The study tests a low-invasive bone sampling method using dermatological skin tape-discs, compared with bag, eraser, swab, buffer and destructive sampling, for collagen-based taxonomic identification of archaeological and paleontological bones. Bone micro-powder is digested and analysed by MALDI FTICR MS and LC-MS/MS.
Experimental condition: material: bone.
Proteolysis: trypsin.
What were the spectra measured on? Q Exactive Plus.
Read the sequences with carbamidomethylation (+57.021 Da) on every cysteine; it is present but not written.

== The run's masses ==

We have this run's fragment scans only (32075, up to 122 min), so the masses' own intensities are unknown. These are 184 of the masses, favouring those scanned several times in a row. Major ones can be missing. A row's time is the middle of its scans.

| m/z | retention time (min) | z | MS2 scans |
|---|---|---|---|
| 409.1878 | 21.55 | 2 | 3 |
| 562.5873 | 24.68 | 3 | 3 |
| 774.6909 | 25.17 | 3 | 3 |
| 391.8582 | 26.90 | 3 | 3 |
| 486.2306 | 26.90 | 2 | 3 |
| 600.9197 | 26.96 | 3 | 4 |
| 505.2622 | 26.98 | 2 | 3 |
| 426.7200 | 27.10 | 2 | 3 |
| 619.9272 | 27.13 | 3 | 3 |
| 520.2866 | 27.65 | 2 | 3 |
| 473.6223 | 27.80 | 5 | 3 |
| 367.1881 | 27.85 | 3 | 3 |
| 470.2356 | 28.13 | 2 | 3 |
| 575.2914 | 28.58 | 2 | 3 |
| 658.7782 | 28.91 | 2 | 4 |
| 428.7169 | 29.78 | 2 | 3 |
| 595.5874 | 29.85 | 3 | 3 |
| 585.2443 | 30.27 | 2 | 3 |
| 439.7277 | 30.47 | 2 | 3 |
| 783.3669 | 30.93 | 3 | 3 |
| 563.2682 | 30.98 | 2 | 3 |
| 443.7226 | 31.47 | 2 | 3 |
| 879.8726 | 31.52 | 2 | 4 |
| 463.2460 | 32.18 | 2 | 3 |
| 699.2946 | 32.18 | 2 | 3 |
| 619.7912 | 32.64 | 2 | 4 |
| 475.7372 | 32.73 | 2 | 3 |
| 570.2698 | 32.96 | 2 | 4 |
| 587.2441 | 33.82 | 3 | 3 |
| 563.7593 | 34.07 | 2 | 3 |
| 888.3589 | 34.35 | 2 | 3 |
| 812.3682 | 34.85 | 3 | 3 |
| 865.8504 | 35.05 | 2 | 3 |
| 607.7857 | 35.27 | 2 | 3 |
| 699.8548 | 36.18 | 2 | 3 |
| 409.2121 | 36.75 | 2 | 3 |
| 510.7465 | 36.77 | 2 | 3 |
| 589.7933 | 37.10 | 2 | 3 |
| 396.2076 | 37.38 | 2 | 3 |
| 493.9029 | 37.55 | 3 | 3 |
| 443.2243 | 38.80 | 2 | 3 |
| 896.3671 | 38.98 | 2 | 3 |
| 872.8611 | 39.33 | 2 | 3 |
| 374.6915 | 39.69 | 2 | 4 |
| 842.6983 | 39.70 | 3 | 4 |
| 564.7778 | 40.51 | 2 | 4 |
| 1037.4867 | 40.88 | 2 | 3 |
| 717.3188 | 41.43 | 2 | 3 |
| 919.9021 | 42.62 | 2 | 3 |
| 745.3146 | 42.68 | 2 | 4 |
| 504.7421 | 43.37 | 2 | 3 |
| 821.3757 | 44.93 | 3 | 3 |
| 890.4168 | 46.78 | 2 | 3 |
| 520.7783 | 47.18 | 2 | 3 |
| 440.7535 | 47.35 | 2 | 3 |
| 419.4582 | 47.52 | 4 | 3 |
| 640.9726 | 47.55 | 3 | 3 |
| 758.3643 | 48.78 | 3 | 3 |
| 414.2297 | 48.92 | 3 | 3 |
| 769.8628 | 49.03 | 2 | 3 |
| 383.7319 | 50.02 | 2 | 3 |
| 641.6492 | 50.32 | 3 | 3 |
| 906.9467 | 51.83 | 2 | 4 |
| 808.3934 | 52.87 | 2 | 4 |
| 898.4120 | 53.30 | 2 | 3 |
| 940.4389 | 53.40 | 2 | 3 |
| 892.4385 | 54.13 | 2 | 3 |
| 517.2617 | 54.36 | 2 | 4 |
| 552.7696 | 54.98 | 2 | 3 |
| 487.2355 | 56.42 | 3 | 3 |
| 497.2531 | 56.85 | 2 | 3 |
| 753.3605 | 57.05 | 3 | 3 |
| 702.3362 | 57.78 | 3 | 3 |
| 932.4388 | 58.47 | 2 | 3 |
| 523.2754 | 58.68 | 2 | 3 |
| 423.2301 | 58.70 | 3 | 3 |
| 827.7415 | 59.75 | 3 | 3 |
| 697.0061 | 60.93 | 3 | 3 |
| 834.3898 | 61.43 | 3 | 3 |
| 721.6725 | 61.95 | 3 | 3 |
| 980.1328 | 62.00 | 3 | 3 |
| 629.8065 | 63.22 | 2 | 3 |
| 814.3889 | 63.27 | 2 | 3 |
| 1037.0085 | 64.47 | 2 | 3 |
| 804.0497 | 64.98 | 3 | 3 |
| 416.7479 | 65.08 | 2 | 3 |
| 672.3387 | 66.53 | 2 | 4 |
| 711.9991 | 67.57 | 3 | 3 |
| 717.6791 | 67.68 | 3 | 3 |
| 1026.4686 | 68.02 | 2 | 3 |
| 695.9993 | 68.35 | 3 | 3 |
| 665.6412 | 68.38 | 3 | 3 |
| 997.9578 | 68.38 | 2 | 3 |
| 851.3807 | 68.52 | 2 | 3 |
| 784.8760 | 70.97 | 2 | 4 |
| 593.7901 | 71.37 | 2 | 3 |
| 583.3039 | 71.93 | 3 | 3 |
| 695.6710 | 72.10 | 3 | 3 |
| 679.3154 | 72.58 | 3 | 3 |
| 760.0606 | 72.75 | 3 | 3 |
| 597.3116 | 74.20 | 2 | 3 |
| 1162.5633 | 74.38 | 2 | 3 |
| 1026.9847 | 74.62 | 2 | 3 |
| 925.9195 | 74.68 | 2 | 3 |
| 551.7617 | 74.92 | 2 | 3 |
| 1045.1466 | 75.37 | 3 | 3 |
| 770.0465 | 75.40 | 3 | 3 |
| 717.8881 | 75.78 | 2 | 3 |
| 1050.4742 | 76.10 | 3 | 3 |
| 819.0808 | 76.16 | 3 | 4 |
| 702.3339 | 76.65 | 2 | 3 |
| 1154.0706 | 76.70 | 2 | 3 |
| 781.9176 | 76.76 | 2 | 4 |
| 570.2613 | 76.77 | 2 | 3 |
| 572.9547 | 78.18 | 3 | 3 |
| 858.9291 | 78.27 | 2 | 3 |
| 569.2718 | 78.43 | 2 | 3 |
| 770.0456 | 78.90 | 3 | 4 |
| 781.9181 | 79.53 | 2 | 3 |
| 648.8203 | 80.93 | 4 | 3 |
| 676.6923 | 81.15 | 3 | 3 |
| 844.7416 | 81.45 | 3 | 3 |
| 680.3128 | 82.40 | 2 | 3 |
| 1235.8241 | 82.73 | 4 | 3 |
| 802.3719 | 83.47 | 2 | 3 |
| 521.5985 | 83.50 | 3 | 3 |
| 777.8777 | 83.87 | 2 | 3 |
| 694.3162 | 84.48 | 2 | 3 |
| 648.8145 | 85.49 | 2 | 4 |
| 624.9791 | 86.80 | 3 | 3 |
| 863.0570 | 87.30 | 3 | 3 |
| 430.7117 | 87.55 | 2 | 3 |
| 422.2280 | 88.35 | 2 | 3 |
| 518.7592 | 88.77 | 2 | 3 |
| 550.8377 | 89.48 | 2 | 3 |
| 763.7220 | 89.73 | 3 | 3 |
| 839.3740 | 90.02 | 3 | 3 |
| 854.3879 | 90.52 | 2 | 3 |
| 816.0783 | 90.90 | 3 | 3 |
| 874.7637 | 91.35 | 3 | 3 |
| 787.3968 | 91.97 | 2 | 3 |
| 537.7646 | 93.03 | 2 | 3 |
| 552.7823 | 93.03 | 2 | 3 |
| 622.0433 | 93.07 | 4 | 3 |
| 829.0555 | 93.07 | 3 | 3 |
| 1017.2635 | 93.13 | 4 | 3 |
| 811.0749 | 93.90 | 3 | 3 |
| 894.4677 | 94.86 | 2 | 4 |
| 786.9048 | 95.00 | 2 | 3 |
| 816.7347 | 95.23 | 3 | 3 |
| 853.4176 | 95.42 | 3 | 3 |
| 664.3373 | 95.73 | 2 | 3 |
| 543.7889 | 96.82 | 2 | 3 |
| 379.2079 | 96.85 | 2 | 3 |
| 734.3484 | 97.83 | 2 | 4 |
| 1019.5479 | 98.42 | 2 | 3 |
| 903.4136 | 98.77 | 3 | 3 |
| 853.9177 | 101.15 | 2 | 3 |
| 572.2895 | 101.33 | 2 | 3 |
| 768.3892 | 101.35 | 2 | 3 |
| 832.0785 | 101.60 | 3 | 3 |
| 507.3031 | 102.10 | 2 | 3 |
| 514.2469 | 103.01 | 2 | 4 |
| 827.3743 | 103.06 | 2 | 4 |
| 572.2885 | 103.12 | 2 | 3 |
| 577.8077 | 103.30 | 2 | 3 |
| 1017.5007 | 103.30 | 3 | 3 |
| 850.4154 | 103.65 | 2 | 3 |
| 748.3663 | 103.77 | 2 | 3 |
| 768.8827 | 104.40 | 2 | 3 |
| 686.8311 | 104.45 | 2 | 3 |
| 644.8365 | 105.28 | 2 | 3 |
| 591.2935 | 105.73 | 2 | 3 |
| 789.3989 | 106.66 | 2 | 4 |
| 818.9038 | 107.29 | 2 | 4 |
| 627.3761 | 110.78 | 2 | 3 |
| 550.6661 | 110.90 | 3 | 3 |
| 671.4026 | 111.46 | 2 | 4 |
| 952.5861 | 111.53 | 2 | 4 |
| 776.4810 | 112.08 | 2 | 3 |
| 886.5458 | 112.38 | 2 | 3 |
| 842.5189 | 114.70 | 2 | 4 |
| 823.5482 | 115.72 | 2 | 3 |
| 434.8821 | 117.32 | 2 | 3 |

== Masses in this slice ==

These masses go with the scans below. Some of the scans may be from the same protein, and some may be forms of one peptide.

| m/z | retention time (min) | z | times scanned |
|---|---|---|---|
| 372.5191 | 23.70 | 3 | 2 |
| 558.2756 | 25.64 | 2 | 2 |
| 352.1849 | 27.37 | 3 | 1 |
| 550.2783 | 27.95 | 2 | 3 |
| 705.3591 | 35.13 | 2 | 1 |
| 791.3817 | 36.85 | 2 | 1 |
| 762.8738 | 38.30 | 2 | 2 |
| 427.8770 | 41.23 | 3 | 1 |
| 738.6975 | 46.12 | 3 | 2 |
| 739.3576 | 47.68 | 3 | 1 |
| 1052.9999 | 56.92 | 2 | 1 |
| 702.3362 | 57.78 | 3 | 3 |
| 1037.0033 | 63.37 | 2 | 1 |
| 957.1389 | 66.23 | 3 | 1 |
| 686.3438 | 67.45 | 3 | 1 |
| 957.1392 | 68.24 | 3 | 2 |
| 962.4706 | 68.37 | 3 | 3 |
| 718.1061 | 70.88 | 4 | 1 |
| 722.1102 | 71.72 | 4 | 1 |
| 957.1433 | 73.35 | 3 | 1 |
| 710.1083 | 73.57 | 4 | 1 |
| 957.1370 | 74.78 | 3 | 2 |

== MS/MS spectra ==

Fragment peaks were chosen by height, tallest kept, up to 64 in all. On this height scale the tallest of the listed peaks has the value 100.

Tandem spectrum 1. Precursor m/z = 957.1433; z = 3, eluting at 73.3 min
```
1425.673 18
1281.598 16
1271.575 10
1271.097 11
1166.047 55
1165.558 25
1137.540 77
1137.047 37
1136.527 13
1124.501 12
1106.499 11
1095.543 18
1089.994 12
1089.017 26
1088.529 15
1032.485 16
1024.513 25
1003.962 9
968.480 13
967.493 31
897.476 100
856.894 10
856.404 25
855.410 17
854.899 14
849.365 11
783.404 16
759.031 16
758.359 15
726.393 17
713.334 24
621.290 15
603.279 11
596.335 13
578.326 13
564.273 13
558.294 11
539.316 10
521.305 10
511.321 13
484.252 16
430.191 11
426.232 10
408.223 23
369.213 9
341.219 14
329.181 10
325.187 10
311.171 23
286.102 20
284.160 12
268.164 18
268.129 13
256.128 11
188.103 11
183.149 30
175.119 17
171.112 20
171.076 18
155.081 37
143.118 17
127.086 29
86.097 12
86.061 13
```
Putative IDs: {"GLTGPIGPP[Oxidation]GP[Oxidation]AGAP[Oxidation]GDKGEAGPSGPAGPTGAR": "fair, 75%"}
Protein: Collagen alpha-1(I) chain (COL1A1, P02453, Bos taurus), if the peptide is right
Interpreted peaks: 86.097 is imm. L/I | 127.086 is internal-GP-CO | 143.118 is a2 | 155.081 is internal-GP | 171.076 is internal-P[Oxidation]G | 171.112 is b2 | 175.119 is y1 | 256.128 is internal-TGP | 268.129 is internal-GPP[Oxidation] | 268.164 is internal-GPI | 286.102 is internal-P[Oxidation]GD | 311.171 is b4-H2O | 325.187 is internal-GPIG | 329.181 is b4 | 369.213 is internal-LTGP | 408.223 is b5-H2O | 426.232 is b5 | 430.191 is internal-DKGE | 484.252 is y11^2+ | 511.321 is a6 | 521.305 is b6-H2O | 539.316 is b6 | 558.294 is y6 | 578.326 is b7-H2O | 596.335 is b7 | 726.393 is y8 | 783.404 is y9 | 967.493 is y11 | 1003.962 is y23^2+ | 1024.513 is y12 | 1032.485 is y24^2+ | 1089.017 is y25^2+ | 1095.543 is y13 | 1137.540 is y26^2+ | 1166.047 is y27^2+ | 1271.097 is y29^2+ | 1281.598 is y15

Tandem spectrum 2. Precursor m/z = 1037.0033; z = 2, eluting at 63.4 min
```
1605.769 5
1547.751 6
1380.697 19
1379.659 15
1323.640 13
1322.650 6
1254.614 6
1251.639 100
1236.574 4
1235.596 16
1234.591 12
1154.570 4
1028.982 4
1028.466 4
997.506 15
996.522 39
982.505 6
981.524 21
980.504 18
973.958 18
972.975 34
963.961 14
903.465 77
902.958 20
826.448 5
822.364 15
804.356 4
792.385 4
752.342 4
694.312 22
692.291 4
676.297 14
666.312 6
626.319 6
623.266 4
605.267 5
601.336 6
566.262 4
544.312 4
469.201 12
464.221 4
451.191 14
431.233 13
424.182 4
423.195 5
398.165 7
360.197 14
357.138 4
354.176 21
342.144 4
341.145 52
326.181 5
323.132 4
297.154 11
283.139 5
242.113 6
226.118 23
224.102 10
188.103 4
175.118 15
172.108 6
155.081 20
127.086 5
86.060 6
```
Putative IDs: {"GAPGADGPAGAPGTP[Oxidation]GPQGIAGQR": "tentative, 40%"}
Protein: Collagen alpha-1(I) chain (COL1A1, P02453, Bos taurus), if the peptide is right
Interpreted peaks: 127.086 is internal-PG-CO | 155.081 is internal-PG | 175.118 is y1 | 226.118 is b3 | 283.139 is b4 | 297.154 is internal-APGA | 326.181 is a5 | 341.145 is internal-PGAD | 354.176 is b5 | 360.197 is y3 | 398.165 is internal-PGADG | 431.233 is y4 | 451.191 is b6-H2O | 469.201 is b6 | 544.312 is y5 | 601.336 is y6 | 605.267 is b8-H2O | 623.266 is b8 | 626.319 is y13^2+ | 676.297 is b9-H2O | 694.312 is b9 | 804.356 is b11-H2O | 822.364 is b11 | 826.448 is y8 | 963.961 is y22-H2O^2+ | 972.975 is y22^2+ | 996.522 is y10 | 1154.570 is y12 | 1251.639 is y13

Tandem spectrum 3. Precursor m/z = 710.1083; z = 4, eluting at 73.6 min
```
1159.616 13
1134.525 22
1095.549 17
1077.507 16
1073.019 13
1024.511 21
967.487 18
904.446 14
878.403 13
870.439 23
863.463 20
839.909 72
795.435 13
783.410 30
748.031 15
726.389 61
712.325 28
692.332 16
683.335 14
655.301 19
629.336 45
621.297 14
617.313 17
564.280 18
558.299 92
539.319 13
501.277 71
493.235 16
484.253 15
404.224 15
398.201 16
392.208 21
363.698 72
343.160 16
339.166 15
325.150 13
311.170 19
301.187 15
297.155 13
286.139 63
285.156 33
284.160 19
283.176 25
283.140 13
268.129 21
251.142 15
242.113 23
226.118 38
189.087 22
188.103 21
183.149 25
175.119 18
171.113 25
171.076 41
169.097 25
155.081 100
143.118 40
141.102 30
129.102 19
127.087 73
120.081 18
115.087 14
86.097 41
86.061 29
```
Putative IDs: {"GLTGPIGPP[Oxidation]GPAGAPGDKGEAGPSGPAGPTGAR": "fair, 70%"}
Protein: Collagen alpha-1(I) chain (COL1A1, P02453, Bos taurus), if the peptide is right
Interpreted peaks: 86.097 is imm. L/I | 127.087 is internal-GP-CO | 141.102 is internal-PA-CO | 143.118 is a2 | 155.081 is internal-GP | 169.097 is internal-PA | 171.076 is internal-P[Oxidation]G | 171.113 is b2 | 175.119 is y1 | 226.118 is internal-GPA | 242.113 is internal-GPS | 251.142 is y5^2+ | 268.129 is internal-GPP[Oxidation] | 283.140 is internal-GPAG | 297.155 is internal-PAGA | 311.170 is b4-H2O | 325.150 is internal-GPP[Oxidation]G | 339.166 is internal-P[Oxidation]GPA | 363.698 is y8^2+ | 392.208 is y9^2+ | 398.201 is internal-PGDK | 404.224 is y4 | 484.253 is y11^2+ | 501.277 is y5 | 539.319 is b6 | 558.299 is y6 | 629.336 is y7 | 726.389 is y8 | 748.031 is y26^3+ | 783.410 is y9 | 839.909 is y19^2+ | 863.463 is b10 | 870.439 is y10 | 967.487 is y11 | 1024.511 is y12 | 1073.019 is y25^2+ | 1095.549 is y13 | 1159.616 is b14

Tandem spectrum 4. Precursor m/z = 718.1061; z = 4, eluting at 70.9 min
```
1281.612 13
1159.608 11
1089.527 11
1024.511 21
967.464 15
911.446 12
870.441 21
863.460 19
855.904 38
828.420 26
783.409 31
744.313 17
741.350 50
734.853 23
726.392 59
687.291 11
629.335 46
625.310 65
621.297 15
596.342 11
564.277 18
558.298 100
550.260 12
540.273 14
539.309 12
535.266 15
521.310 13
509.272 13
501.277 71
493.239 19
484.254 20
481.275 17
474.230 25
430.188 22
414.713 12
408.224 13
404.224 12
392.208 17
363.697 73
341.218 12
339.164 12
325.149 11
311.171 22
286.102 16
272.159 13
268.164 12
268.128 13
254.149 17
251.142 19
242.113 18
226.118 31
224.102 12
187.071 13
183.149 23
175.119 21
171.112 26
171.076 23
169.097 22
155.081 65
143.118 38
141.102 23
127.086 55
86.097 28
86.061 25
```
Putative IDs: none found

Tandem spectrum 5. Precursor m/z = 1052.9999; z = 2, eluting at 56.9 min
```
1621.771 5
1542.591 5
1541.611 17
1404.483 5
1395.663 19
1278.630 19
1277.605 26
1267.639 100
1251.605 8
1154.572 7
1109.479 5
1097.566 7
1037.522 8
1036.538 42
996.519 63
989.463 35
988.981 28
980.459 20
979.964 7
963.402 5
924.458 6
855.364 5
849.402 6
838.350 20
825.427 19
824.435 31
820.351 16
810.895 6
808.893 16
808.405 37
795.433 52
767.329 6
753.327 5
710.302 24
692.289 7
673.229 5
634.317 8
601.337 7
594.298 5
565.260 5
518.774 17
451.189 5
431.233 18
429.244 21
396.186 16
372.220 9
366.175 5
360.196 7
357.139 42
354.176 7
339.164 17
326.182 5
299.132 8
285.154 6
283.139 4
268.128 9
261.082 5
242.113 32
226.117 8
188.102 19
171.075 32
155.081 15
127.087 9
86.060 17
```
Putative IDs: {"GAPGADGP[Oxidation]AGAP[Oxidation]GTP[Oxidation]GPQGIAGQR": "tentative, 60%", "GAPGADGP[Oxidation]AGAP[Oxidation]GTPGP[Oxidation]QGIAGQR": "speculative, 5%"}
Protein: Collagen alpha-1(I) chain (COL1A1, P02453, Bos taurus), if the peptide is right
Interpreted peaks (best match): 226.117 is b3 | 242.113 is internal-GP[Oxidation]A | 268.128 is internal-P[Oxidation]GP | 283.139 is b4 | 299.132 is internal-GP[Oxidation]AG | 326.182 is a5 | 354.176 is b5 | 357.139 is internal-ADGP[Oxidation] | 360.196 is y3 | 396.186 is internal-P[Oxidation]GPQ | 431.233 is y4 | 451.189 is b6-H2O | 601.337 is y6 | 634.317 is y13^2+ | 692.289 is b9-H2O | 710.302 is b9 | 767.329 is b10 | 820.351 is b11-H2O | 979.964 is y22-H2O^2+ | 980.459 is y22-NH3^2+ | 988.981 is y22^2+ | 996.519 is y10 | 1097.566 is y11 | 1109.479 is b14 | 1154.572 is y12 | 1267.639 is y13

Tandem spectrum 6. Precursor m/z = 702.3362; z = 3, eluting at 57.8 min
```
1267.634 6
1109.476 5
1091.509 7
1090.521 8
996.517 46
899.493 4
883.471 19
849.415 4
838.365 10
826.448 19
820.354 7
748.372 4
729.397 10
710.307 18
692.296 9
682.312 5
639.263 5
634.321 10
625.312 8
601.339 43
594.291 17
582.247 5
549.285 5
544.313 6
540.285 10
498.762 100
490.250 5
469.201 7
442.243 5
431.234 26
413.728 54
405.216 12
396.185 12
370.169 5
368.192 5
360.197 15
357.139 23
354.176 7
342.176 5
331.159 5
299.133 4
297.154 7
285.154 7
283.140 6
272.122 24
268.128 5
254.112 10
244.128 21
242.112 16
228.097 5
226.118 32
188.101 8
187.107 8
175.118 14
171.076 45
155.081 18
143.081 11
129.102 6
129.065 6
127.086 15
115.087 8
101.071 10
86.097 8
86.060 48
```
Putative IDs: {"GAP[Oxidation]GADGPAGAP[Oxidation]GTP[Oxidation]GPQGIAGQR": "tentative, 45%", "GAPGADGP[Oxidation]AGAP[Oxidation]GTP[Oxidation]GPQGIAGQR": "speculative, 30%"}
Protein: Collagen alpha-1(I) chain (COL1A1, P02453, Bos taurus), if the peptide is right
Interpreted peaks (best match): 86.097 is imm. L/I | 101.071 is a2 | 127.086 is internal-GP-CO | 129.065 is b2 | 143.081 is internal-P[Oxidation]G-CO | 155.081 is internal-GP | 171.076 is internal-P[Oxidation]G | 175.118 is y1 | 226.118 is internal-PQ | 242.112 is b3 | 254.112 is internal-P[Oxidation]GT-H2O | 268.128 is internal-P[Oxidation]GP | 272.122 is internal-P[Oxidation]GT | 283.140 is internal-GPQ | 297.154 is internal-PAGA | 299.133 is b4 | 342.176 is a5 | 357.139 is internal-P[Oxidation]GAD | 360.197 is y3 | 370.169 is b5 | 396.185 is internal-P[Oxidation]GPQ | 405.216 is y8-NH3^2+ | 413.728 is y8^2+ | 431.234 is y4 | 442.243 is y9^2+ | 490.250 is y10-NH3^2+ | 498.762 is y10^2+ | 540.285 is y11-H2O^2+ | 544.313 is y5 | 549.285 is y11^2+ | 601.339 is y6 | 625.312 is y13-H2O^2+ | 634.321 is y13^2+ | 682.312 is a9 | 692.296 is b9-H2O | 710.307 is b9 | 729.397 is y7 | 820.354 is b11-H2O | 826.448 is y8 | 838.365 is b11 | 883.471 is y9 | 996.517 is y10 | 1109.476 is b14 | 1267.634 is y13

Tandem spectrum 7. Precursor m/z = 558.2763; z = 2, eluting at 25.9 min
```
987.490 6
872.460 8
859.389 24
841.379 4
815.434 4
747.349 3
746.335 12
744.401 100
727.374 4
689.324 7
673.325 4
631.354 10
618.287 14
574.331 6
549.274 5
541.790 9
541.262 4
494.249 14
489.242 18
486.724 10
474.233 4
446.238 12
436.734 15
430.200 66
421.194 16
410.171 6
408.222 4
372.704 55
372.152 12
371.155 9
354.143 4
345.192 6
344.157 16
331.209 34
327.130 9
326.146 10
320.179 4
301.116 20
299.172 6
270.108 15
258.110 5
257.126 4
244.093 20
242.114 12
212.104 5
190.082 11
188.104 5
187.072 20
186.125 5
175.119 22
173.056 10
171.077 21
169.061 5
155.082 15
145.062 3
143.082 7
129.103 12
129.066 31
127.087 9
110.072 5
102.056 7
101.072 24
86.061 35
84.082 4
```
Putative IDs: {"GADGAP[Oxidation]GKDGVR": "good, 90%"}
Protein: Collagen alpha-1(I) chain (COL1A1, P02453, Bos taurus)
Interpreted peaks: 84.082 is imm. K-NH3 | 101.072 is a2 | 129.066 is b2 | 143.082 is internal-P[Oxidation]G-CO | 145.062 is internal-DG-CO | 171.077 is internal-P[Oxidation]G | 173.056 is internal-DG | 175.119 is y1 | 186.125 is internal-GK | 187.072 is internal-AD | 242.114 is internal-GAP[Oxidation] | 244.093 is b3 | 299.172 is internal-P[Oxidation]GK | 301.116 is b4 | 331.209 is y3 | 344.157 is a5 | 354.143 is b5-H2O | 372.152 is b5 | 372.704 is y7^2+ | 408.222 is y8^2+ | 436.734 is y9^2+ | 446.238 is y4 | 494.249 is y10^2+ | 549.274 is p-H2O^2+ | 574.331 is y5 | 631.354 is y6 | 727.374 is y7-NH3 | 744.401 is y7 | 815.434 is y8 | 872.460 is y9 | 987.490 is y10

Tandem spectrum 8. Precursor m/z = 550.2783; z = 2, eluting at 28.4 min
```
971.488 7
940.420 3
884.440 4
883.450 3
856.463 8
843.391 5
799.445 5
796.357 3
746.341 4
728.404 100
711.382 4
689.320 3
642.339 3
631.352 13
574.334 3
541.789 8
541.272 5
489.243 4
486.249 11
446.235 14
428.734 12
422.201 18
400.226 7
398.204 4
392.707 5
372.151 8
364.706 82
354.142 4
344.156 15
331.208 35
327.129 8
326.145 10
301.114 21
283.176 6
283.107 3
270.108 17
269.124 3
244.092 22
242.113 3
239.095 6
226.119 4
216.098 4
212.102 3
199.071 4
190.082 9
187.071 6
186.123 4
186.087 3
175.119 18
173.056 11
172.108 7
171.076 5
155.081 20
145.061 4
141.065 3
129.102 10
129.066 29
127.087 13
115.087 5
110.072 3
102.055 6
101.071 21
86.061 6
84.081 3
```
Relative to scan 7, the neutral mass is about 16.00 Da lighter. Recurring here: scan 7's b3, b4, b5, y1, y3, y4, y5 and y6. Shifted by that mass, divided by the ion's charge: scan 7's y7 to 728.404, y7^2+ to 364.706, y8 to 799.445, y8^2+ to 400.226, y9 to 856.463.
Putative IDs: {"GADGAPGKDGVR": "firm, 99%"}
Protein: Collagen alpha-1(I) chain (COL1A1, P02453, Bos taurus)
Interpreted peaks: 84.081 is imm. K-NH3 | 101.071 is a2 | 127.087 is internal-PG-CO | 129.066 is b2 | 145.061 is internal-DG-CO | 155.081 is internal-PG | 173.056 is internal-DG | 175.119 is y1 | 186.123 is internal-GK | 187.071 is internal-AD | 216.098 is a3 | 226.119 is internal-GAP | 244.092 is b3 | 283.107 is b4-H2O | 283.176 is internal-PGK | 301.114 is b4 | 331.208 is y3 | 344.156 is a5 | 354.142 is b5-H2O | 364.706 is y7^2+ | 372.151 is b5 | 398.204 is internal-PGKD | 400.226 is y8^2+ | 428.734 is y9^2+ | 446.235 is y4 | 486.249 is y10^2+ | 541.272 is p-H2O^2+ | 574.334 is y5 | 631.352 is y6 | 711.382 is y7-NH3 | 728.404 is y7 | 799.445 is y8 | 856.463 is y9 | 971.488 is y10

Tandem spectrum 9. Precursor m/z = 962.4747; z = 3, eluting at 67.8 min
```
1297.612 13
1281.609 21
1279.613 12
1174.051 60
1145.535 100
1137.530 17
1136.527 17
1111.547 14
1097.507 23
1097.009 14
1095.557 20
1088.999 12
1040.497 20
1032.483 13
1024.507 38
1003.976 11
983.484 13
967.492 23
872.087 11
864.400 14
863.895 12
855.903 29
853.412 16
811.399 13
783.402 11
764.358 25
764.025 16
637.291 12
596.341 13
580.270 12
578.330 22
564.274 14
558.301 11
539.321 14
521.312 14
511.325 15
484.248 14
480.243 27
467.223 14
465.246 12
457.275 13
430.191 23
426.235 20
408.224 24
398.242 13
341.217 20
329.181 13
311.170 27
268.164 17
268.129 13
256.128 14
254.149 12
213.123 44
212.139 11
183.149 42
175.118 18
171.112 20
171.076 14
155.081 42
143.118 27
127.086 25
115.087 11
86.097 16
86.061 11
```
Putative IDs: {"GLTGPIGP[Oxidation]P[Oxidation]GPAGAP[Oxidation]GDKGEAGP[Oxidation]SGPAGPTGAR": "speculative, 30%"}
Protein: Collagen alpha-1(I) chain (COL1A1, P02453, Bos taurus), if the peptide is right
Interpreted peaks: 86.097 is imm. L/I | 127.086 is internal-GP-CO | 143.118 is a2 | 155.081 is internal-GP | 171.076 is internal-GP[Oxidation] | 171.112 is b2 | 175.118 is y1 | 254.149 is b3-H2O | 256.128 is internal-TGP | 268.129 is internal-P[Oxidation]GP | 268.164 is internal-GPI | 311.170 is b4-H2O | 329.181 is b4 | 408.224 is b5-H2O | 426.235 is b5 | 430.191 is internal-DKGE | 467.223 is internal-P[Oxidation]GPAGA | 484.248 is y5-NH3 | 511.325 is a6 | 521.312 is b6-H2O | 539.321 is b6 | 558.301 is y6 | 578.330 is b7-H2O | 596.341 is b7 | 783.402 is y9 | 853.412 is y10-NH3 | 855.903 is y19^2+ | 872.087 is y30^3+ | 983.484 is y11 | 1003.976 is y23^2+ | 1032.483 is y24^2+ | 1040.497 is y12 | 1088.999 is y25^2+ | 1111.547 is y13 | 1136.527 is y26-H2O^2+ | 1145.535 is y26^2+ | 1174.051 is y27^2+ | 1279.613 is y15-H2O | 1297.612 is y15

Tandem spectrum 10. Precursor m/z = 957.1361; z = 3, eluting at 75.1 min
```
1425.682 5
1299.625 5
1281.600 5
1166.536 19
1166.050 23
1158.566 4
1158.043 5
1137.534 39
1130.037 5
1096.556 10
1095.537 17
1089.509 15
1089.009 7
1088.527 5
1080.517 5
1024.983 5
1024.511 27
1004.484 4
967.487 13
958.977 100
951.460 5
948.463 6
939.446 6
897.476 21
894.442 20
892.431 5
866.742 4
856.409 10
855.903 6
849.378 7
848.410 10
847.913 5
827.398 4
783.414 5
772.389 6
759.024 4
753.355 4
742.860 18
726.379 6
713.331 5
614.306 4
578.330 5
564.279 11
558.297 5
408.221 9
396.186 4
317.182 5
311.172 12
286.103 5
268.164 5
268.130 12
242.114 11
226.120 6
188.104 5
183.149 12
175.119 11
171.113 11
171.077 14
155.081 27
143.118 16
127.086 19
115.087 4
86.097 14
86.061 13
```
Putative IDs: {"GLTGPIGPP[Oxidation]GP[Oxidation]AGAP[Oxidation]GDKGEAGPSGPAGPTGAR": "speculative, 35%"}
Protein: Collagen alpha-1(I) chain (COL1A1, P02453, Bos taurus), if the peptide is right
Interpreted peaks: 86.097 is imm. L/I | 143.118 is a2 | 171.113 is b2 | 175.119 is y1 | 226.120 is internal-AGP | 242.114 is internal-GP[Oxidation]A | 268.130 is internal-GPP[Oxidation] | 268.164 is internal-GPI | 286.103 is internal-P[Oxidation]GD | 311.172 is b4-H2O | 408.221 is b5-H2O | 558.297 is y6 | 578.330 is b7-H2O | 726.379 is y8 | 783.414 is y9 | 847.913 is y19^2+ | 951.460 is p-NH3^3+ | 967.487 is y11 | 1024.511 is y12 | 1080.517 is y25-NH3^2+ | 1089.009 is y25^2+ | 1089.509 is y25^2+ isotope | 1095.537 is y13 | 1137.534 is y26^2+ | 1166.050 is y27^2+ | 1281.600 is y15 | 1299.625 is y30^2+

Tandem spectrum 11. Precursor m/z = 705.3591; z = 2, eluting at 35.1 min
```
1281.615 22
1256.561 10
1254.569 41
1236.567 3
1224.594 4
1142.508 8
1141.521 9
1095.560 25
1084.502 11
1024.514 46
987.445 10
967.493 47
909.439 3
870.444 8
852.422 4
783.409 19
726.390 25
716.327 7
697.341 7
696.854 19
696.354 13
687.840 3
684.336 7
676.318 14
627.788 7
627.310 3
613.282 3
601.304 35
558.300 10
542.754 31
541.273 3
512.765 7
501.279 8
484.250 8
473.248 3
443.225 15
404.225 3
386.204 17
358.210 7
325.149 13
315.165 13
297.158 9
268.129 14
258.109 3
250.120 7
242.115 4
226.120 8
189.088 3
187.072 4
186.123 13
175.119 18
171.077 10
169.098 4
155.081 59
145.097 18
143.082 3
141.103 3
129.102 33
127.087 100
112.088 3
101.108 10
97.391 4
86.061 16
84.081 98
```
Putative IDs: {"KGEAGPSGPAGPTGAR": "firm, 99%"}
Protein: Collagen alpha-1(I) chain (COL1A1, P02453, Bos taurus)
Interpreted peaks: 84.081 is imm. K-NH3 | 101.108 is a1 | 112.088 is imm. R-NH3 | 169.098 is b2-NH3 | 175.119 is y1 | 186.123 is b2 | 226.120 is internal-AGP | 242.115 is internal-GPS | 258.109 is internal-GEA | 297.158 is b3-H2O | 315.165 is b3 | 358.210 is a4 | 386.204 is b4 | 404.225 is y4 | 443.225 is b5 | 484.250 is y11^2+ | 501.279 is y5 | 512.765 is y12^2+ | 541.273 is y6-NH3 | 558.300 is y6 | 627.310 is b7 | 684.336 is b8 | 696.354 is p-H2O^2+ | 696.854 is p-NH3^2+ | 726.390 is y8 | 783.409 is y9 | 852.422 is b10 | 870.444 is y10 | 909.439 is b11 | 967.493 is y11 | 1024.514 is y12 | 1095.560 is y13 | 1224.594 is y14 | 1281.615 is y15

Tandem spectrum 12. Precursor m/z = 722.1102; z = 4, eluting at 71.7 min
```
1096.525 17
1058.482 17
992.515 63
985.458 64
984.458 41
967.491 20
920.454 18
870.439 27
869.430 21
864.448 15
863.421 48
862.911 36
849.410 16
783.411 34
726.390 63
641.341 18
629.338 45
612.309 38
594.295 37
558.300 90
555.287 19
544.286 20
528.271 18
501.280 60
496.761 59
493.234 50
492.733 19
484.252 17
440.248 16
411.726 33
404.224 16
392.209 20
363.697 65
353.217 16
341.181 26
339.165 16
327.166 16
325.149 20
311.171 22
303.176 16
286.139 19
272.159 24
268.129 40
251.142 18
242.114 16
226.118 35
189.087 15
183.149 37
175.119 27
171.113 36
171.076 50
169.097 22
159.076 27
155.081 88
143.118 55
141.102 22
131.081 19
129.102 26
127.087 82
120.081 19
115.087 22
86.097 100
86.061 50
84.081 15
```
Putative IDs: {"GLTGPIGP[Oxidation]P[Oxidation]GP[Oxidation]AGAP[Oxidation]GDKGEAGPSGPAGPTGAR": "speculative, 10%", "GLTGP[Oxidation]IGPP[Oxidation]GP[Oxidation]AGAP[Oxidation]GDKGEAGPSGPAGPTGAR": "speculative, 10%", "GLTGP[Oxidation]IGP[Oxidation]P[Oxidation]GPAGAP[Oxidation]GDKGEAGPSGPAGPTGAR": "speculative, 10%"}
Protein: Collagen alpha-1(I) chain (COL1A1, P02453, Bos taurus), if the peptide is right
Interpreted peaks (best match): 84.081 is imm. K-NH3 | 86.097 is imm. L/I | 143.118 is a2 | 171.113 is b2 | 175.119 is y1 | 226.118 is internal-AGP | 242.114 is internal-GP[Oxidation]A | 251.142 is y5^2+ | 272.159 is b3 | 303.176 is y3 | 311.171 is b4-H2O | 327.166 is internal-AGPT | 339.165 is internal-PSGP | 363.697 is y8^2+ | 392.209 is y9^2+ | 404.224 is y4 | 484.252 is y11^2+ | 501.280 is y5 | 558.300 is y6 | 612.309 is y7-NH3 | 629.338 is y7 | 726.390 is y8 | 783.411 is y9 | 870.439 is y10 | 967.491 is y11 | 992.515 is b11

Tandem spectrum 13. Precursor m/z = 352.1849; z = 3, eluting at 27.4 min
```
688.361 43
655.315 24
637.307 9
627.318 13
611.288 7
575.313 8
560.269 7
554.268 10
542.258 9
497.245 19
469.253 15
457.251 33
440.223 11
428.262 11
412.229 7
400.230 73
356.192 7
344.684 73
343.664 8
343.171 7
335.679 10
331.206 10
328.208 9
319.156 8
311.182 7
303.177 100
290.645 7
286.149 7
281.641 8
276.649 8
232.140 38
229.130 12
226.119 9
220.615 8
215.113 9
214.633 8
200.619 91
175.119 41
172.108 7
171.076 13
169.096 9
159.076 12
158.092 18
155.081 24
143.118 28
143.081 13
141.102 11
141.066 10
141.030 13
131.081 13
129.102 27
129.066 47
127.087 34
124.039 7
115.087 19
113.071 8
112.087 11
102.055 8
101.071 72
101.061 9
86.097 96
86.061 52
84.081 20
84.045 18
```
Putative IDs: {"GPRGETGPAGR": "firm, 99%"}
Protein: Collagen alpha-1(I) chain (COL1A1, P02453, Bos taurus)
Interpreted peaks: 84.045 is imm. E-H2O | 101.071 is internal-AG-CO | 102.055 is imm. E | 112.087 is imm. R-NH3 | 127.087 is a2 | 129.066 is internal-AG | 131.081 is internal-TG-CO | 141.066 is internal-TG-H2O | 141.102 is internal-PA-CO | 155.081 is b2 | 158.092 is y1-NH3 | 159.076 is internal-TG | 169.096 is internal-PA | 175.119 is y1 | 200.619 is y4^2+ | 215.113 is y2-NH3 | 220.615 is y5-NH3^2+ | 226.119 is internal-GPA | 229.130 is y5^2+ | 232.140 is y2 | 286.149 is y3-NH3 | 290.645 is b6-H2O^2+ | 303.177 is y3 | 311.182 is b3 | 319.156 is b7-H2O^2+ | 343.171 is internal-RGE | 400.230 is y4 | 440.223 is y5-NH3 | 457.251 is y5 | 469.253 is a5 | 497.245 is b5 | 627.318 is a7 | 637.307 is b7-H2O | 655.315 is b7

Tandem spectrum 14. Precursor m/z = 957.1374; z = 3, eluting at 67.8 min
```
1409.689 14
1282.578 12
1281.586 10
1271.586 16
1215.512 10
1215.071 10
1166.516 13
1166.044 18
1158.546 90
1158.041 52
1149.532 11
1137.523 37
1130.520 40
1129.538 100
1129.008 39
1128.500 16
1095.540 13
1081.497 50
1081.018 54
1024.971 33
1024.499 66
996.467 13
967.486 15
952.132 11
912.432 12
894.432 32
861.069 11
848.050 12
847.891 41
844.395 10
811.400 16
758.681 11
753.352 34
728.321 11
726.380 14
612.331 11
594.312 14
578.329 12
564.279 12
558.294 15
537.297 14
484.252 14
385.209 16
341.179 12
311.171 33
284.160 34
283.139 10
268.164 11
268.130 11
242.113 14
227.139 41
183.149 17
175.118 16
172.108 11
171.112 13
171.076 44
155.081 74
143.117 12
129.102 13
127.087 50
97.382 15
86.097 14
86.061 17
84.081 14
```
Putative IDs: {"GLTGP[Oxidation]IGPP[Oxidation]GPAGAP[Oxidation]GDKGEAGPSGPAGPTGAR": "speculative, 35%"}
Protein: Collagen alpha-1(I) chain (COL1A1, P02453, Bos taurus), if the peptide is right
Interpreted peaks: 84.081 is imm. K-NH3 | 86.097 is imm. L/I | 143.117 is a2 | 171.112 is b2 | 175.118 is y1 | 242.113 is internal-GAP[Oxidation] | 268.164 is internal-IGP | 283.139 is internal-GPAG | 284.160 is internal-GP[Oxidation]I | 311.171 is b4-H2O | 341.179 is internal-GP[Oxidation]IG | 484.252 is y11^2+ | 537.297 is b6-H2O | 558.294 is y6 | 594.312 is b7-H2O | 612.331 is b7 | 726.380 is y8 | 847.891 is y19^2+ | 967.486 is y11 | 1024.499 is y12 | 1081.018 is y25^2+ | 1095.540 is y13 | 1129.538 is y26^2+ | 1149.532 is y27-NH3^2+ | 1158.041 is y27^2+ | 1158.546 is y27^2+ isotope | 1281.586 is y15 | 1409.689 is y16

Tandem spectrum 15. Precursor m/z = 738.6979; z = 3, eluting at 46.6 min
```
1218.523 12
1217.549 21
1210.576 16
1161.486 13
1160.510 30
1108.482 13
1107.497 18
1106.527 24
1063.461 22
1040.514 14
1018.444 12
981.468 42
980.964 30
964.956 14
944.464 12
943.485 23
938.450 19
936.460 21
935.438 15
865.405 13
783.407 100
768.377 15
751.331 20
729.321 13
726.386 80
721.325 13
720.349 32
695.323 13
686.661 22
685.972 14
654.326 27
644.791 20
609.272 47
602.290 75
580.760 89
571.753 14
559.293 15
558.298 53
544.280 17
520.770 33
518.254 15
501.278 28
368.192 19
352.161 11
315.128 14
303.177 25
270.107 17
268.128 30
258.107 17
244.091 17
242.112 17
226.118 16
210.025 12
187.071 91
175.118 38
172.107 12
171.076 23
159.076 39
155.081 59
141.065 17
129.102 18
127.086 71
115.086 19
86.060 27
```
Putative IDs: {"VGPP[Oxidation]GPSGNAGPP[Oxidation]GPP[Oxidation]GPAGKEGSK": "speculative, 30%"}
Protein: Collagen alpha-1(I) chain (COL1A1, P02453, Bos taurus), if the peptide is right
Interpreted peaks: 129.102 is a2 | 520.770 is y11^2+ | 654.326 is y14^2+ | 943.485 is y10 | 980.964 is y22^2+ | 981.468 is y22^2+ isotope

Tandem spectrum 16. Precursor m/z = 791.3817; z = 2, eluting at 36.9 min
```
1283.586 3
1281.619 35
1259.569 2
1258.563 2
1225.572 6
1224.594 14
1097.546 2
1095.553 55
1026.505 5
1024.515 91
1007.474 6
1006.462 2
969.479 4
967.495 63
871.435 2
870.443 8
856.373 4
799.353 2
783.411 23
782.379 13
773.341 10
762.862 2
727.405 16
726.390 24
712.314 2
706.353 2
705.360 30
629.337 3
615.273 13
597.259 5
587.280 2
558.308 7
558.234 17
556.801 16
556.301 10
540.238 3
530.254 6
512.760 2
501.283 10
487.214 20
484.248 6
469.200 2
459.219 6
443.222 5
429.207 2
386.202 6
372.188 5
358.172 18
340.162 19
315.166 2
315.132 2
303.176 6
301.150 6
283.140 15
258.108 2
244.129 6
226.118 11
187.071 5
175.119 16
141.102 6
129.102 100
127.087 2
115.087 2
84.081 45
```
Against scan 11, this peptide measures about 172.05 Da heavier. Recurring here: that scan's y10, y11, y11^2+, y12, y12^2+, y13, y14 and y15. Moved by the same mass: scan 11's b2 to 358.172 (b4 here), b3 to 487.214 (b5 here), b5 to 615.273 (b7 here), b7 to 799.353 (b9 here), b8 to 856.373 (b10 here).
Putative IDs: {"GDKGEAGPSGPAGPTGAR": "firm, 99%"}
Protein: Collagen alpha-1(I) chain (COL1A1, P02453, Bos taurus)
Interpreted peaks: 84.081 is imm. K-NH3 | 175.119 is y1 | 187.071 is internal-GE | 226.118 is internal-AGP | 244.129 is internal-DK | 258.108 is internal-GEA | 283.140 is b3-H2O | 301.150 is b3 | 303.176 is y3 | 315.132 is internal-GEAG | 315.166 is internal-KGE | 340.162 is b4-H2O | 358.172 is b4 | 386.202 is internal-KGEA | 459.219 is a5 | 469.200 is b5-H2O | 484.248 is y11^2+ | 487.214 is b5 | 501.283 is y5 | 512.760 is y12^2+ | 540.238 is b6-H2O | 587.280 is a7 | 597.259 is b7-H2O | 615.273 is b7 | 629.337 is y7 | 705.360 is y16^2+ | 726.390 is y8 | 782.379 is p-H2O^2+ | 783.411 is y9 | 799.353 is b9 | 856.373 is b10 | 870.443 is y10 | 967.495 is y11 | 1006.462 is b12-H2O | 1024.515 is y12 | 1095.553 is y13 | 1224.594 is y14 | 1281.619 is y15

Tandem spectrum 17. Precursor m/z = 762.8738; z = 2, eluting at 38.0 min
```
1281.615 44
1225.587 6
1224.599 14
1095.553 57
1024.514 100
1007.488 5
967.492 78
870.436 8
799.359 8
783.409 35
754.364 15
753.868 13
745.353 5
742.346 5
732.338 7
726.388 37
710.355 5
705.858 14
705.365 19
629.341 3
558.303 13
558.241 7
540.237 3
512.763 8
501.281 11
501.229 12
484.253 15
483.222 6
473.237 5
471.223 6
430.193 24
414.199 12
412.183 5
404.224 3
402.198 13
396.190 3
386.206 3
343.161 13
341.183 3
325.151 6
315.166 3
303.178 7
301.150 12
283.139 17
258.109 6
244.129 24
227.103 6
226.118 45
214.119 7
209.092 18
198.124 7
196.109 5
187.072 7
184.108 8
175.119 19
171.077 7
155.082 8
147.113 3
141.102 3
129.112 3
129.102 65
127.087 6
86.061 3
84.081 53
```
Compared with scan 16, this peptide measures about 57.02 Da lighter. Recurring here: scan 16's y11, y11^2+, y12, y12^2+, y13, y14, y15 and y16^2+. Moved by the same mass: scan 16's b3 to 244.129 (b2 here), b4 to 301.150 (b3 here), b5 to 430.193 (b4 here), b9 to 742.346 (b8 here), b10 to 799.359 (b9 here).
Putative IDs: {"DKGEAGPSGPAGPTGAR": "firm, 99%"}
Protein: Collagen alpha-1(I) chain (COL1A1, P02453, Bos taurus)
Interpreted peaks: 84.081 is imm. K-NH3 | 127.087 is internal-GP-CO | 129.112 is imm. R | 155.082 is internal-GP | 175.119 is y1 | 187.072 is internal-GE | 226.118 is b2-H2O | 227.103 is b2-NH3 | 244.129 is b2 | 258.109 is internal-GEA | 283.139 is b3-H2O | 301.150 is b3 | 303.178 is y3 | 315.166 is internal-KGE | 402.198 is a4 | 404.224 is y4 | 412.183 is b4-H2O | 430.193 is b4 | 473.237 is a5 | 483.222 is b5-H2O | 484.253 is y11^2+ | 501.229 is b5 | 501.281 is y5 | 512.763 is y12^2+ | 540.237 is b6-H2O | 558.241 is b6 | 558.303 is y6 | 629.341 is y7 | 705.365 is y16^2+ | 726.388 is y8 | 742.346 is b8 | 753.868 is p-H2O^2+ | 754.364 is p-NH3^2+ | 783.409 is y9 | 799.359 is b9 | 870.436 is y10 | 967.492 is y11 | 1007.488 is y12-NH3 | 1024.514 is y12 | 1095.553 is y13 | 1224.599 is y14 | 1281.615 is y15

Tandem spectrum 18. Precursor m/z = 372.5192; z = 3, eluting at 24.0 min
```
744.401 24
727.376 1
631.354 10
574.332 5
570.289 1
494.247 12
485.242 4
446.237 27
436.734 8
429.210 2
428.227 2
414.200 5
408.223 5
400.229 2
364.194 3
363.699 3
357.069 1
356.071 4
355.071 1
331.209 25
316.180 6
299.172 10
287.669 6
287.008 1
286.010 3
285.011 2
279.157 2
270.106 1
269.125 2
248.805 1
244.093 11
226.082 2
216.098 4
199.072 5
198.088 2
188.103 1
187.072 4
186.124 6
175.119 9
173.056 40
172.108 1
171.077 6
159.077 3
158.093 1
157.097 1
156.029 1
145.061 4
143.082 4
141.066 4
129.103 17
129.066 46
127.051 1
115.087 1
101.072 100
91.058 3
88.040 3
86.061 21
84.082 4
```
The same neutral mass as scan 7, at another charge, but 2 min earlier. The peaks in common include that scan's y3, y4, y5, y6, y7, y8^2+, y9^2+ and y10^2+.
Putative IDs: {"GADGAP[Oxidation]GKDGVR": "fair, 75%", "GADGSPGKDGVR": "speculative, 10%"}
Protein: Collagen alpha-1(I) chain (COL1A1, P02453, Bos taurus), if the peptide is right
Interpreted peaks (best match): 84.082 is imm. K-NH3 | 88.040 is imm. D | 101.072 is a2 | 129.066 is b2 | 129.103 is internal-GV-CO | 143.082 is internal-P[Oxidation]G-CO | 145.061 is internal-DG-CO | 157.097 is internal-GV | 158.093 is y1-NH3 | 159.077 is internal-AD-CO | 171.077 is internal-P[Oxidation]G | 173.056 is internal-DG | 175.119 is y1 | 186.124 is internal-GK | 187.072 is internal-AD | 216.098 is a3 | 226.082 is b3-H2O | 244.093 is b3 | 279.157 is y5-NH3^2+ | 287.669 is y5^2+ | 299.172 is internal-P[Oxidation]GK | 316.180 is y6^2+ | 331.209 is y3 | 363.699 is y7-H2O^2+ | 364.194 is y7-NH3^2+ | 408.223 is y8^2+ | 414.200 is internal-P[Oxidation]GKD | 428.227 is y4-H2O | 429.210 is y4-NH3 | 436.734 is y9^2+ | 446.237 is y4 | 485.242 is y10-H2O^2+ | 494.247 is y10^2+ | 570.289 is internal-P[Oxidation]GKDGV | 574.332 is y5 | 631.354 is y6 | 727.376 is y7-NH3 | 744.401 is y7

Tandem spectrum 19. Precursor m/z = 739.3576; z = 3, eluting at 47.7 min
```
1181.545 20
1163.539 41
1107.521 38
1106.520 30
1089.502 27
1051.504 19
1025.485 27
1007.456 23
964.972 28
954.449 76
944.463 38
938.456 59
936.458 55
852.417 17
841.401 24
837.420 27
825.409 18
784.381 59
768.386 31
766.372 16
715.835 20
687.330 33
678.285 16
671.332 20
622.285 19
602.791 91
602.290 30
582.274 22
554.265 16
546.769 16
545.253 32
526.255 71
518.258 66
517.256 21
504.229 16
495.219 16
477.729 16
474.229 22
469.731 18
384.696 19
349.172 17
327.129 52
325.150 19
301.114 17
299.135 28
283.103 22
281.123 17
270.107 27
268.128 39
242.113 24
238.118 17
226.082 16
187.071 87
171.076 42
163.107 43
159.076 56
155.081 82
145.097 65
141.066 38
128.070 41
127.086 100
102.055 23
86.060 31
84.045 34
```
Putative IDs: unassigned

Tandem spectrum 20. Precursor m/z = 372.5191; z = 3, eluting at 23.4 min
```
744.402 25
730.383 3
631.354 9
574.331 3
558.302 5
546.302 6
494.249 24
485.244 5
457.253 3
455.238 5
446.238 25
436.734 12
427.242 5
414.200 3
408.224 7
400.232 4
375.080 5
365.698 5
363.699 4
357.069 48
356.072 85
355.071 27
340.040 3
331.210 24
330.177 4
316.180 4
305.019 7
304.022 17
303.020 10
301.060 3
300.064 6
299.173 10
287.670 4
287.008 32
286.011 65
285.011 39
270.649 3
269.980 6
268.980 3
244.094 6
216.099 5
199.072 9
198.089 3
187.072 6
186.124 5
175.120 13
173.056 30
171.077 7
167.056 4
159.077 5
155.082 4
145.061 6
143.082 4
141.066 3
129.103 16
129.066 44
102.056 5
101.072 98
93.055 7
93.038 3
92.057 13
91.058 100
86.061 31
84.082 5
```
Putative IDs: {"GADGSPGKDGVR": "tentative, 50%", "GADGAP[Oxidation]GKDGVR": "tentative, 40%"}
Protein: LOW QUALITY PROTEIN: collagen alpha-1(I) chain (COL1A1, A0A8M1GNX0, Ursus maritimus), if the peptide is right
Interpreted peaks (best match): 84.082 is imm. K-NH3 | 101.072 is a2 | 129.066 is b2 | 175.120 is y1 | 216.099 is a3 | 244.094 is b3 | 287.670 is y5^2+ | 316.180 is y6^2+ | 331.210 is y3 | 408.224 is y8^2+ | 436.734 is y9^2+ | 446.238 is y4 | 485.244 is y10-H2O^2+ | 494.249 is y10^2+ | 574.331 is y5 | 631.354 is y6

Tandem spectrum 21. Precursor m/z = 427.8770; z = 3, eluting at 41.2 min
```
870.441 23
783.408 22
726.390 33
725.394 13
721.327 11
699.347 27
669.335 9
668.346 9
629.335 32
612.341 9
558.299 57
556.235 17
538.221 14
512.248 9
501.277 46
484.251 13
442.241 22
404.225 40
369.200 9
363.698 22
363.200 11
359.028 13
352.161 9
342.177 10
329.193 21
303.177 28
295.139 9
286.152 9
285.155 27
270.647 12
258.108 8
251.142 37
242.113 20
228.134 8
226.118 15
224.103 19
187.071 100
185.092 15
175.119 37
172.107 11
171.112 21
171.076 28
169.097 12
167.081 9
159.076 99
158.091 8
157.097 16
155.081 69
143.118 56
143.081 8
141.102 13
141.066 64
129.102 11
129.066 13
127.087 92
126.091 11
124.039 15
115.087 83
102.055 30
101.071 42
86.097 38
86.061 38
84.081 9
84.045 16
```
Against scan 11, the neutral mass is about 128.09 Da lighter. Recurring here: that scan's y1, y4, y5, y6, y8, y9, y10 and y11^2+. Moved by the same mass: that scan's b3 to 187.071 (b2 here), b4 to 258.108 (b3 here), b8 to 556.235 (b7 here).
Putative IDs: {"GEAGPSGPAGPTGAR": "firm, 99%"}
Protein: Collagen alpha-1(I) chain (COL1A1, P02453, Bos taurus)
Interpreted peaks: 84.045 is imm. E-H2O | 102.055 is imm. E | 158.091 is y1-NH3 | 159.076 is a2 | 175.119 is y1 | 187.071 is b2 | 224.103 is internal-GPS-H2O | 226.118 is internal-AGP | 242.113 is internal-GPS | 251.142 is y5^2+ | 258.108 is b3 | 270.647 is y6-H2O^2+ | 286.152 is y3-NH3 | 303.177 is y3 | 342.177 is y12^3+ | 363.698 is y8^2+ | 404.225 is y4 | 484.251 is y11^2+ | 501.277 is y5 | 538.221 is b7-H2O | 556.235 is b7 | 558.299 is y6 | 629.335 is y7 | 726.390 is y8 | 783.408 is y9 | 870.441 is y10

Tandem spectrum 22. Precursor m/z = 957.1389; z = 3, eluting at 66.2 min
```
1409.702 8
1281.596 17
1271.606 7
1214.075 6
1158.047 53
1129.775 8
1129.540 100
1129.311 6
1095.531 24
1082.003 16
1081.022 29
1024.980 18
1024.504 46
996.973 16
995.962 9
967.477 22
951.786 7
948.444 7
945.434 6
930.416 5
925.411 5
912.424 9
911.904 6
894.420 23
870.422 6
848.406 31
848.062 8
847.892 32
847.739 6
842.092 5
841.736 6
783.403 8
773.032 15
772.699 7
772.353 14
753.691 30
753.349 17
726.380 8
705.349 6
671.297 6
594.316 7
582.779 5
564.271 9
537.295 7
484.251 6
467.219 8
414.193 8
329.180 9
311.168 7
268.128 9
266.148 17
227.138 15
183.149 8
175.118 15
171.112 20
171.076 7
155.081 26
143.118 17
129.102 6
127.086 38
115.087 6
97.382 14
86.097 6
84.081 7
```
Putative IDs: {"GLTGP[Oxidation]IGPP[Oxidation]GPAGAP[Oxidation]GDKGEAGPSGPAGPTGAR": "speculative, 35%"}
Protein: Collagen alpha-1(I) chain (COL1A1, P02453, Bos taurus), if the peptide is right
Interpreted peaks: 84.081 is imm. K-NH3 | 86.097 is imm. L/I | 127.086 is internal-GP-CO | 143.118 is a2 | 155.081 is internal-GP | 171.076 is internal-GP[Oxidation] | 171.112 is b2 | 175.118 is y1 | 227.138 is internal-P[Oxidation]I | 268.128 is internal-GPP[Oxidation] | 311.168 is b4-H2O | 329.180 is b4 | 414.193 is internal-P[Oxidation]GDK | 467.219 is internal-P[Oxidation]GPAGA | 484.251 is y11^2+ | 537.295 is b6-H2O | 594.316 is b7-H2O | 705.349 is y16^2+ | 726.380 is y8 | 783.403 is y9 | 847.892 is y19^2+ | 870.422 is y10 | 967.477 is y11 | 995.962 is y23^2+ | 1024.504 is y12 | 1081.022 is y25^2+ | 1095.531 is y13 | 1129.540 is y26^2+ | 1158.047 is y27^2+ | 1281.596 is y15 | 1409.702 is y16

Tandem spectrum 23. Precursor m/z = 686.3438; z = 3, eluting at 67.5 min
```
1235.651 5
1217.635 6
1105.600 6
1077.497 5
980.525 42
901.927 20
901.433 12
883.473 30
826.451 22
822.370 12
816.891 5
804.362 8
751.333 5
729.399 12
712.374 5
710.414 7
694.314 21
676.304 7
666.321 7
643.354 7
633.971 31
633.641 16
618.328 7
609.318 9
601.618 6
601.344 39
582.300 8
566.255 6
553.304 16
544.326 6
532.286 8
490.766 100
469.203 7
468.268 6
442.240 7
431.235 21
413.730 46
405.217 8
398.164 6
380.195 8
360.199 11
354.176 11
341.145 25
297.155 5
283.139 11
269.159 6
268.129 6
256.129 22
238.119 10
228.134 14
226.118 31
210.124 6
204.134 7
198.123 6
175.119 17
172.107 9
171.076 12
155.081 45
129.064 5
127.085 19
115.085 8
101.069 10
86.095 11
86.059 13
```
Putative IDs: {"GAPGADGPAGAPGTPGPQGIAGQR": "firm, 99%"}
Protein: Collagen alpha-1(I) chain (COL1A1, P02453, Bos taurus)
Interpreted peaks: 86.095 is imm. L/I | 101.069 is a2 | 129.064 is b2 | 155.081 is internal-PG | 175.119 is y1 | 198.123 is a3 | 226.118 is b3 | 238.119 is internal-PGT-H2O | 256.129 is internal-PGT | 283.139 is b4 | 297.155 is internal-APGA | 341.145 is internal-PGAD | 354.176 is b5 | 360.199 is y3 | 380.195 is internal-PGPQ | 398.164 is internal-PGADG | 405.217 is y8-NH3^2+ | 413.730 is y8^2+ | 431.235 is y4 | 442.240 is y9^2+ | 469.203 is b6 | 490.766 is y10^2+ | 532.286 is y11-H2O^2+ | 601.344 is y6 | 609.318 is y13-H2O^2+ | 618.328 is y13^2+ | 666.321 is a9 | 676.304 is b9-H2O | 694.314 is b9 | 712.374 is y7-NH3 | 729.399 is y7 | 751.333 is b10 | 804.362 is b11-H2O | 822.370 is b11 | 826.451 is y8 | 883.473 is y9 | 980.525 is y10 | 1077.497 is b14 | 1217.635 is y13-H2O | 1235.651 is y13

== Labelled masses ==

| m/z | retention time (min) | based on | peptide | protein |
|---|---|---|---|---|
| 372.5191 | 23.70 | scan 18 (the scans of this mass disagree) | GADGAP[Oxidation]GKDGVR (uncertain) | COL1A1, if the peptide is right |
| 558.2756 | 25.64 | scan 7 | GADGAP[Oxidation]GKDGVR | COL1A1 |
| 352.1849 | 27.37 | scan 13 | GPRGETGPAGR | COL1A1 |
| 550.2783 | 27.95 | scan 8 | GADGAPGKDGVR | COL1A1 |
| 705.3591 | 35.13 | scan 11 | KGEAGPSGPAGPTGAR | COL1A1 |
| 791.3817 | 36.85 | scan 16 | GDKGEAGPSGPAGPTGAR | COL1A1 |
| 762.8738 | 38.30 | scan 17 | DKGEAGPSGPAGPTGAR | COL1A1 |
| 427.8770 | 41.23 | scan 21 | GEAGPSGPAGPTGAR | COL1A1 |
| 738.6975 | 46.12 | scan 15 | VGPP[Oxidation]GPSGNAGPP[Oxidation]GPP[Oxidation]GPAGKEGSK (only a guess) | COL1A1, if the peptide is right |
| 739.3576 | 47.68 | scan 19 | unlabelled | - |
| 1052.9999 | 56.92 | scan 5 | GAPGADGP[Oxidation]AGAP[Oxidation]GTP[Oxidation]GPQGIAGQR (uncertain) | COL1A1, if the peptide is right |
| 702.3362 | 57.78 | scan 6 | GAP[Oxidation]GADGPAGAP[Oxidation]GTP[Oxidation]GPQGIAGQR (only a guess) | COL1A1, if the peptide is right |
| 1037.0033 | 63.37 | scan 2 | GAPGADGPAGAPGTP[Oxidation]GPQGIAGQR (only a guess) | COL1A1, if the peptide is right |
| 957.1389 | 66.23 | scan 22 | GLTGP[Oxidation]IGPP[Oxidation]GPAGAP[Oxidation]GDKGEAGPSGPAGPTGAR (only a guess) | COL1A1, if the peptide is right |
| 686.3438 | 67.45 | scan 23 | GAPGADGPAGAPGTPGPQGIAGQR | COL1A1 |
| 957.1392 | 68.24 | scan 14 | GLTGP[Oxidation]IGPP[Oxidation]GPAGAP[Oxidation]GDKGEAGPSGPAGPTGAR (only a guess) | COL1A1, if the peptide is right |
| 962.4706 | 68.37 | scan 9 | GLTGPIGP[Oxidation]P[Oxidation]GPAGAP[Oxidation]GDKGEAGP[Oxidation]SGPAGPTGAR (only a guess) | COL1A1, if the peptide is right |
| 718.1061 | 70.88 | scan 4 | unlabelled | - |
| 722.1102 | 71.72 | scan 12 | GLTGPIGP[Oxidation]P[Oxidation]GP[Oxidation]AGAP[Oxidation]GDKGEAGPSGPAGPTGAR (only a guess) | COL1A1, if the peptide is right |
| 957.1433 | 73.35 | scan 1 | GLTGPIGPP[Oxidation]GP[Oxidation]AGAP[Oxidation]GDKGEAGPSGPAGPTGAR (uncertain) | COL1A1, if the peptide is right |
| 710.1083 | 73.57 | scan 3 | GLTGPIGPP[Oxidation]GPAGAPGDKGEAGPSGPAGPTGAR (uncertain) | COL1A1, if the peptide is right |
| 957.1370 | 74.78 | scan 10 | GLTGPIGPP[Oxidation]GP[Oxidation]AGAP[Oxidation]GDKGEAGPSGPAGPTGAR (only a guess) | COL1A1, if the peptide is right |

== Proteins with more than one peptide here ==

- Scans 7, 8, 11, 13, 16, 17, 21 and 23: 7 peptides of Collagen alpha-1(I) chain (COL1A1, P02453, Bos taurus). These scans cover residues 751-762, 778-795, 907-917 and 934-957 of its 1463 residues. Scans 1, 2, 3, 5, 6, 9, 10, 12, 14, 15, 18 and 22 may belong here too.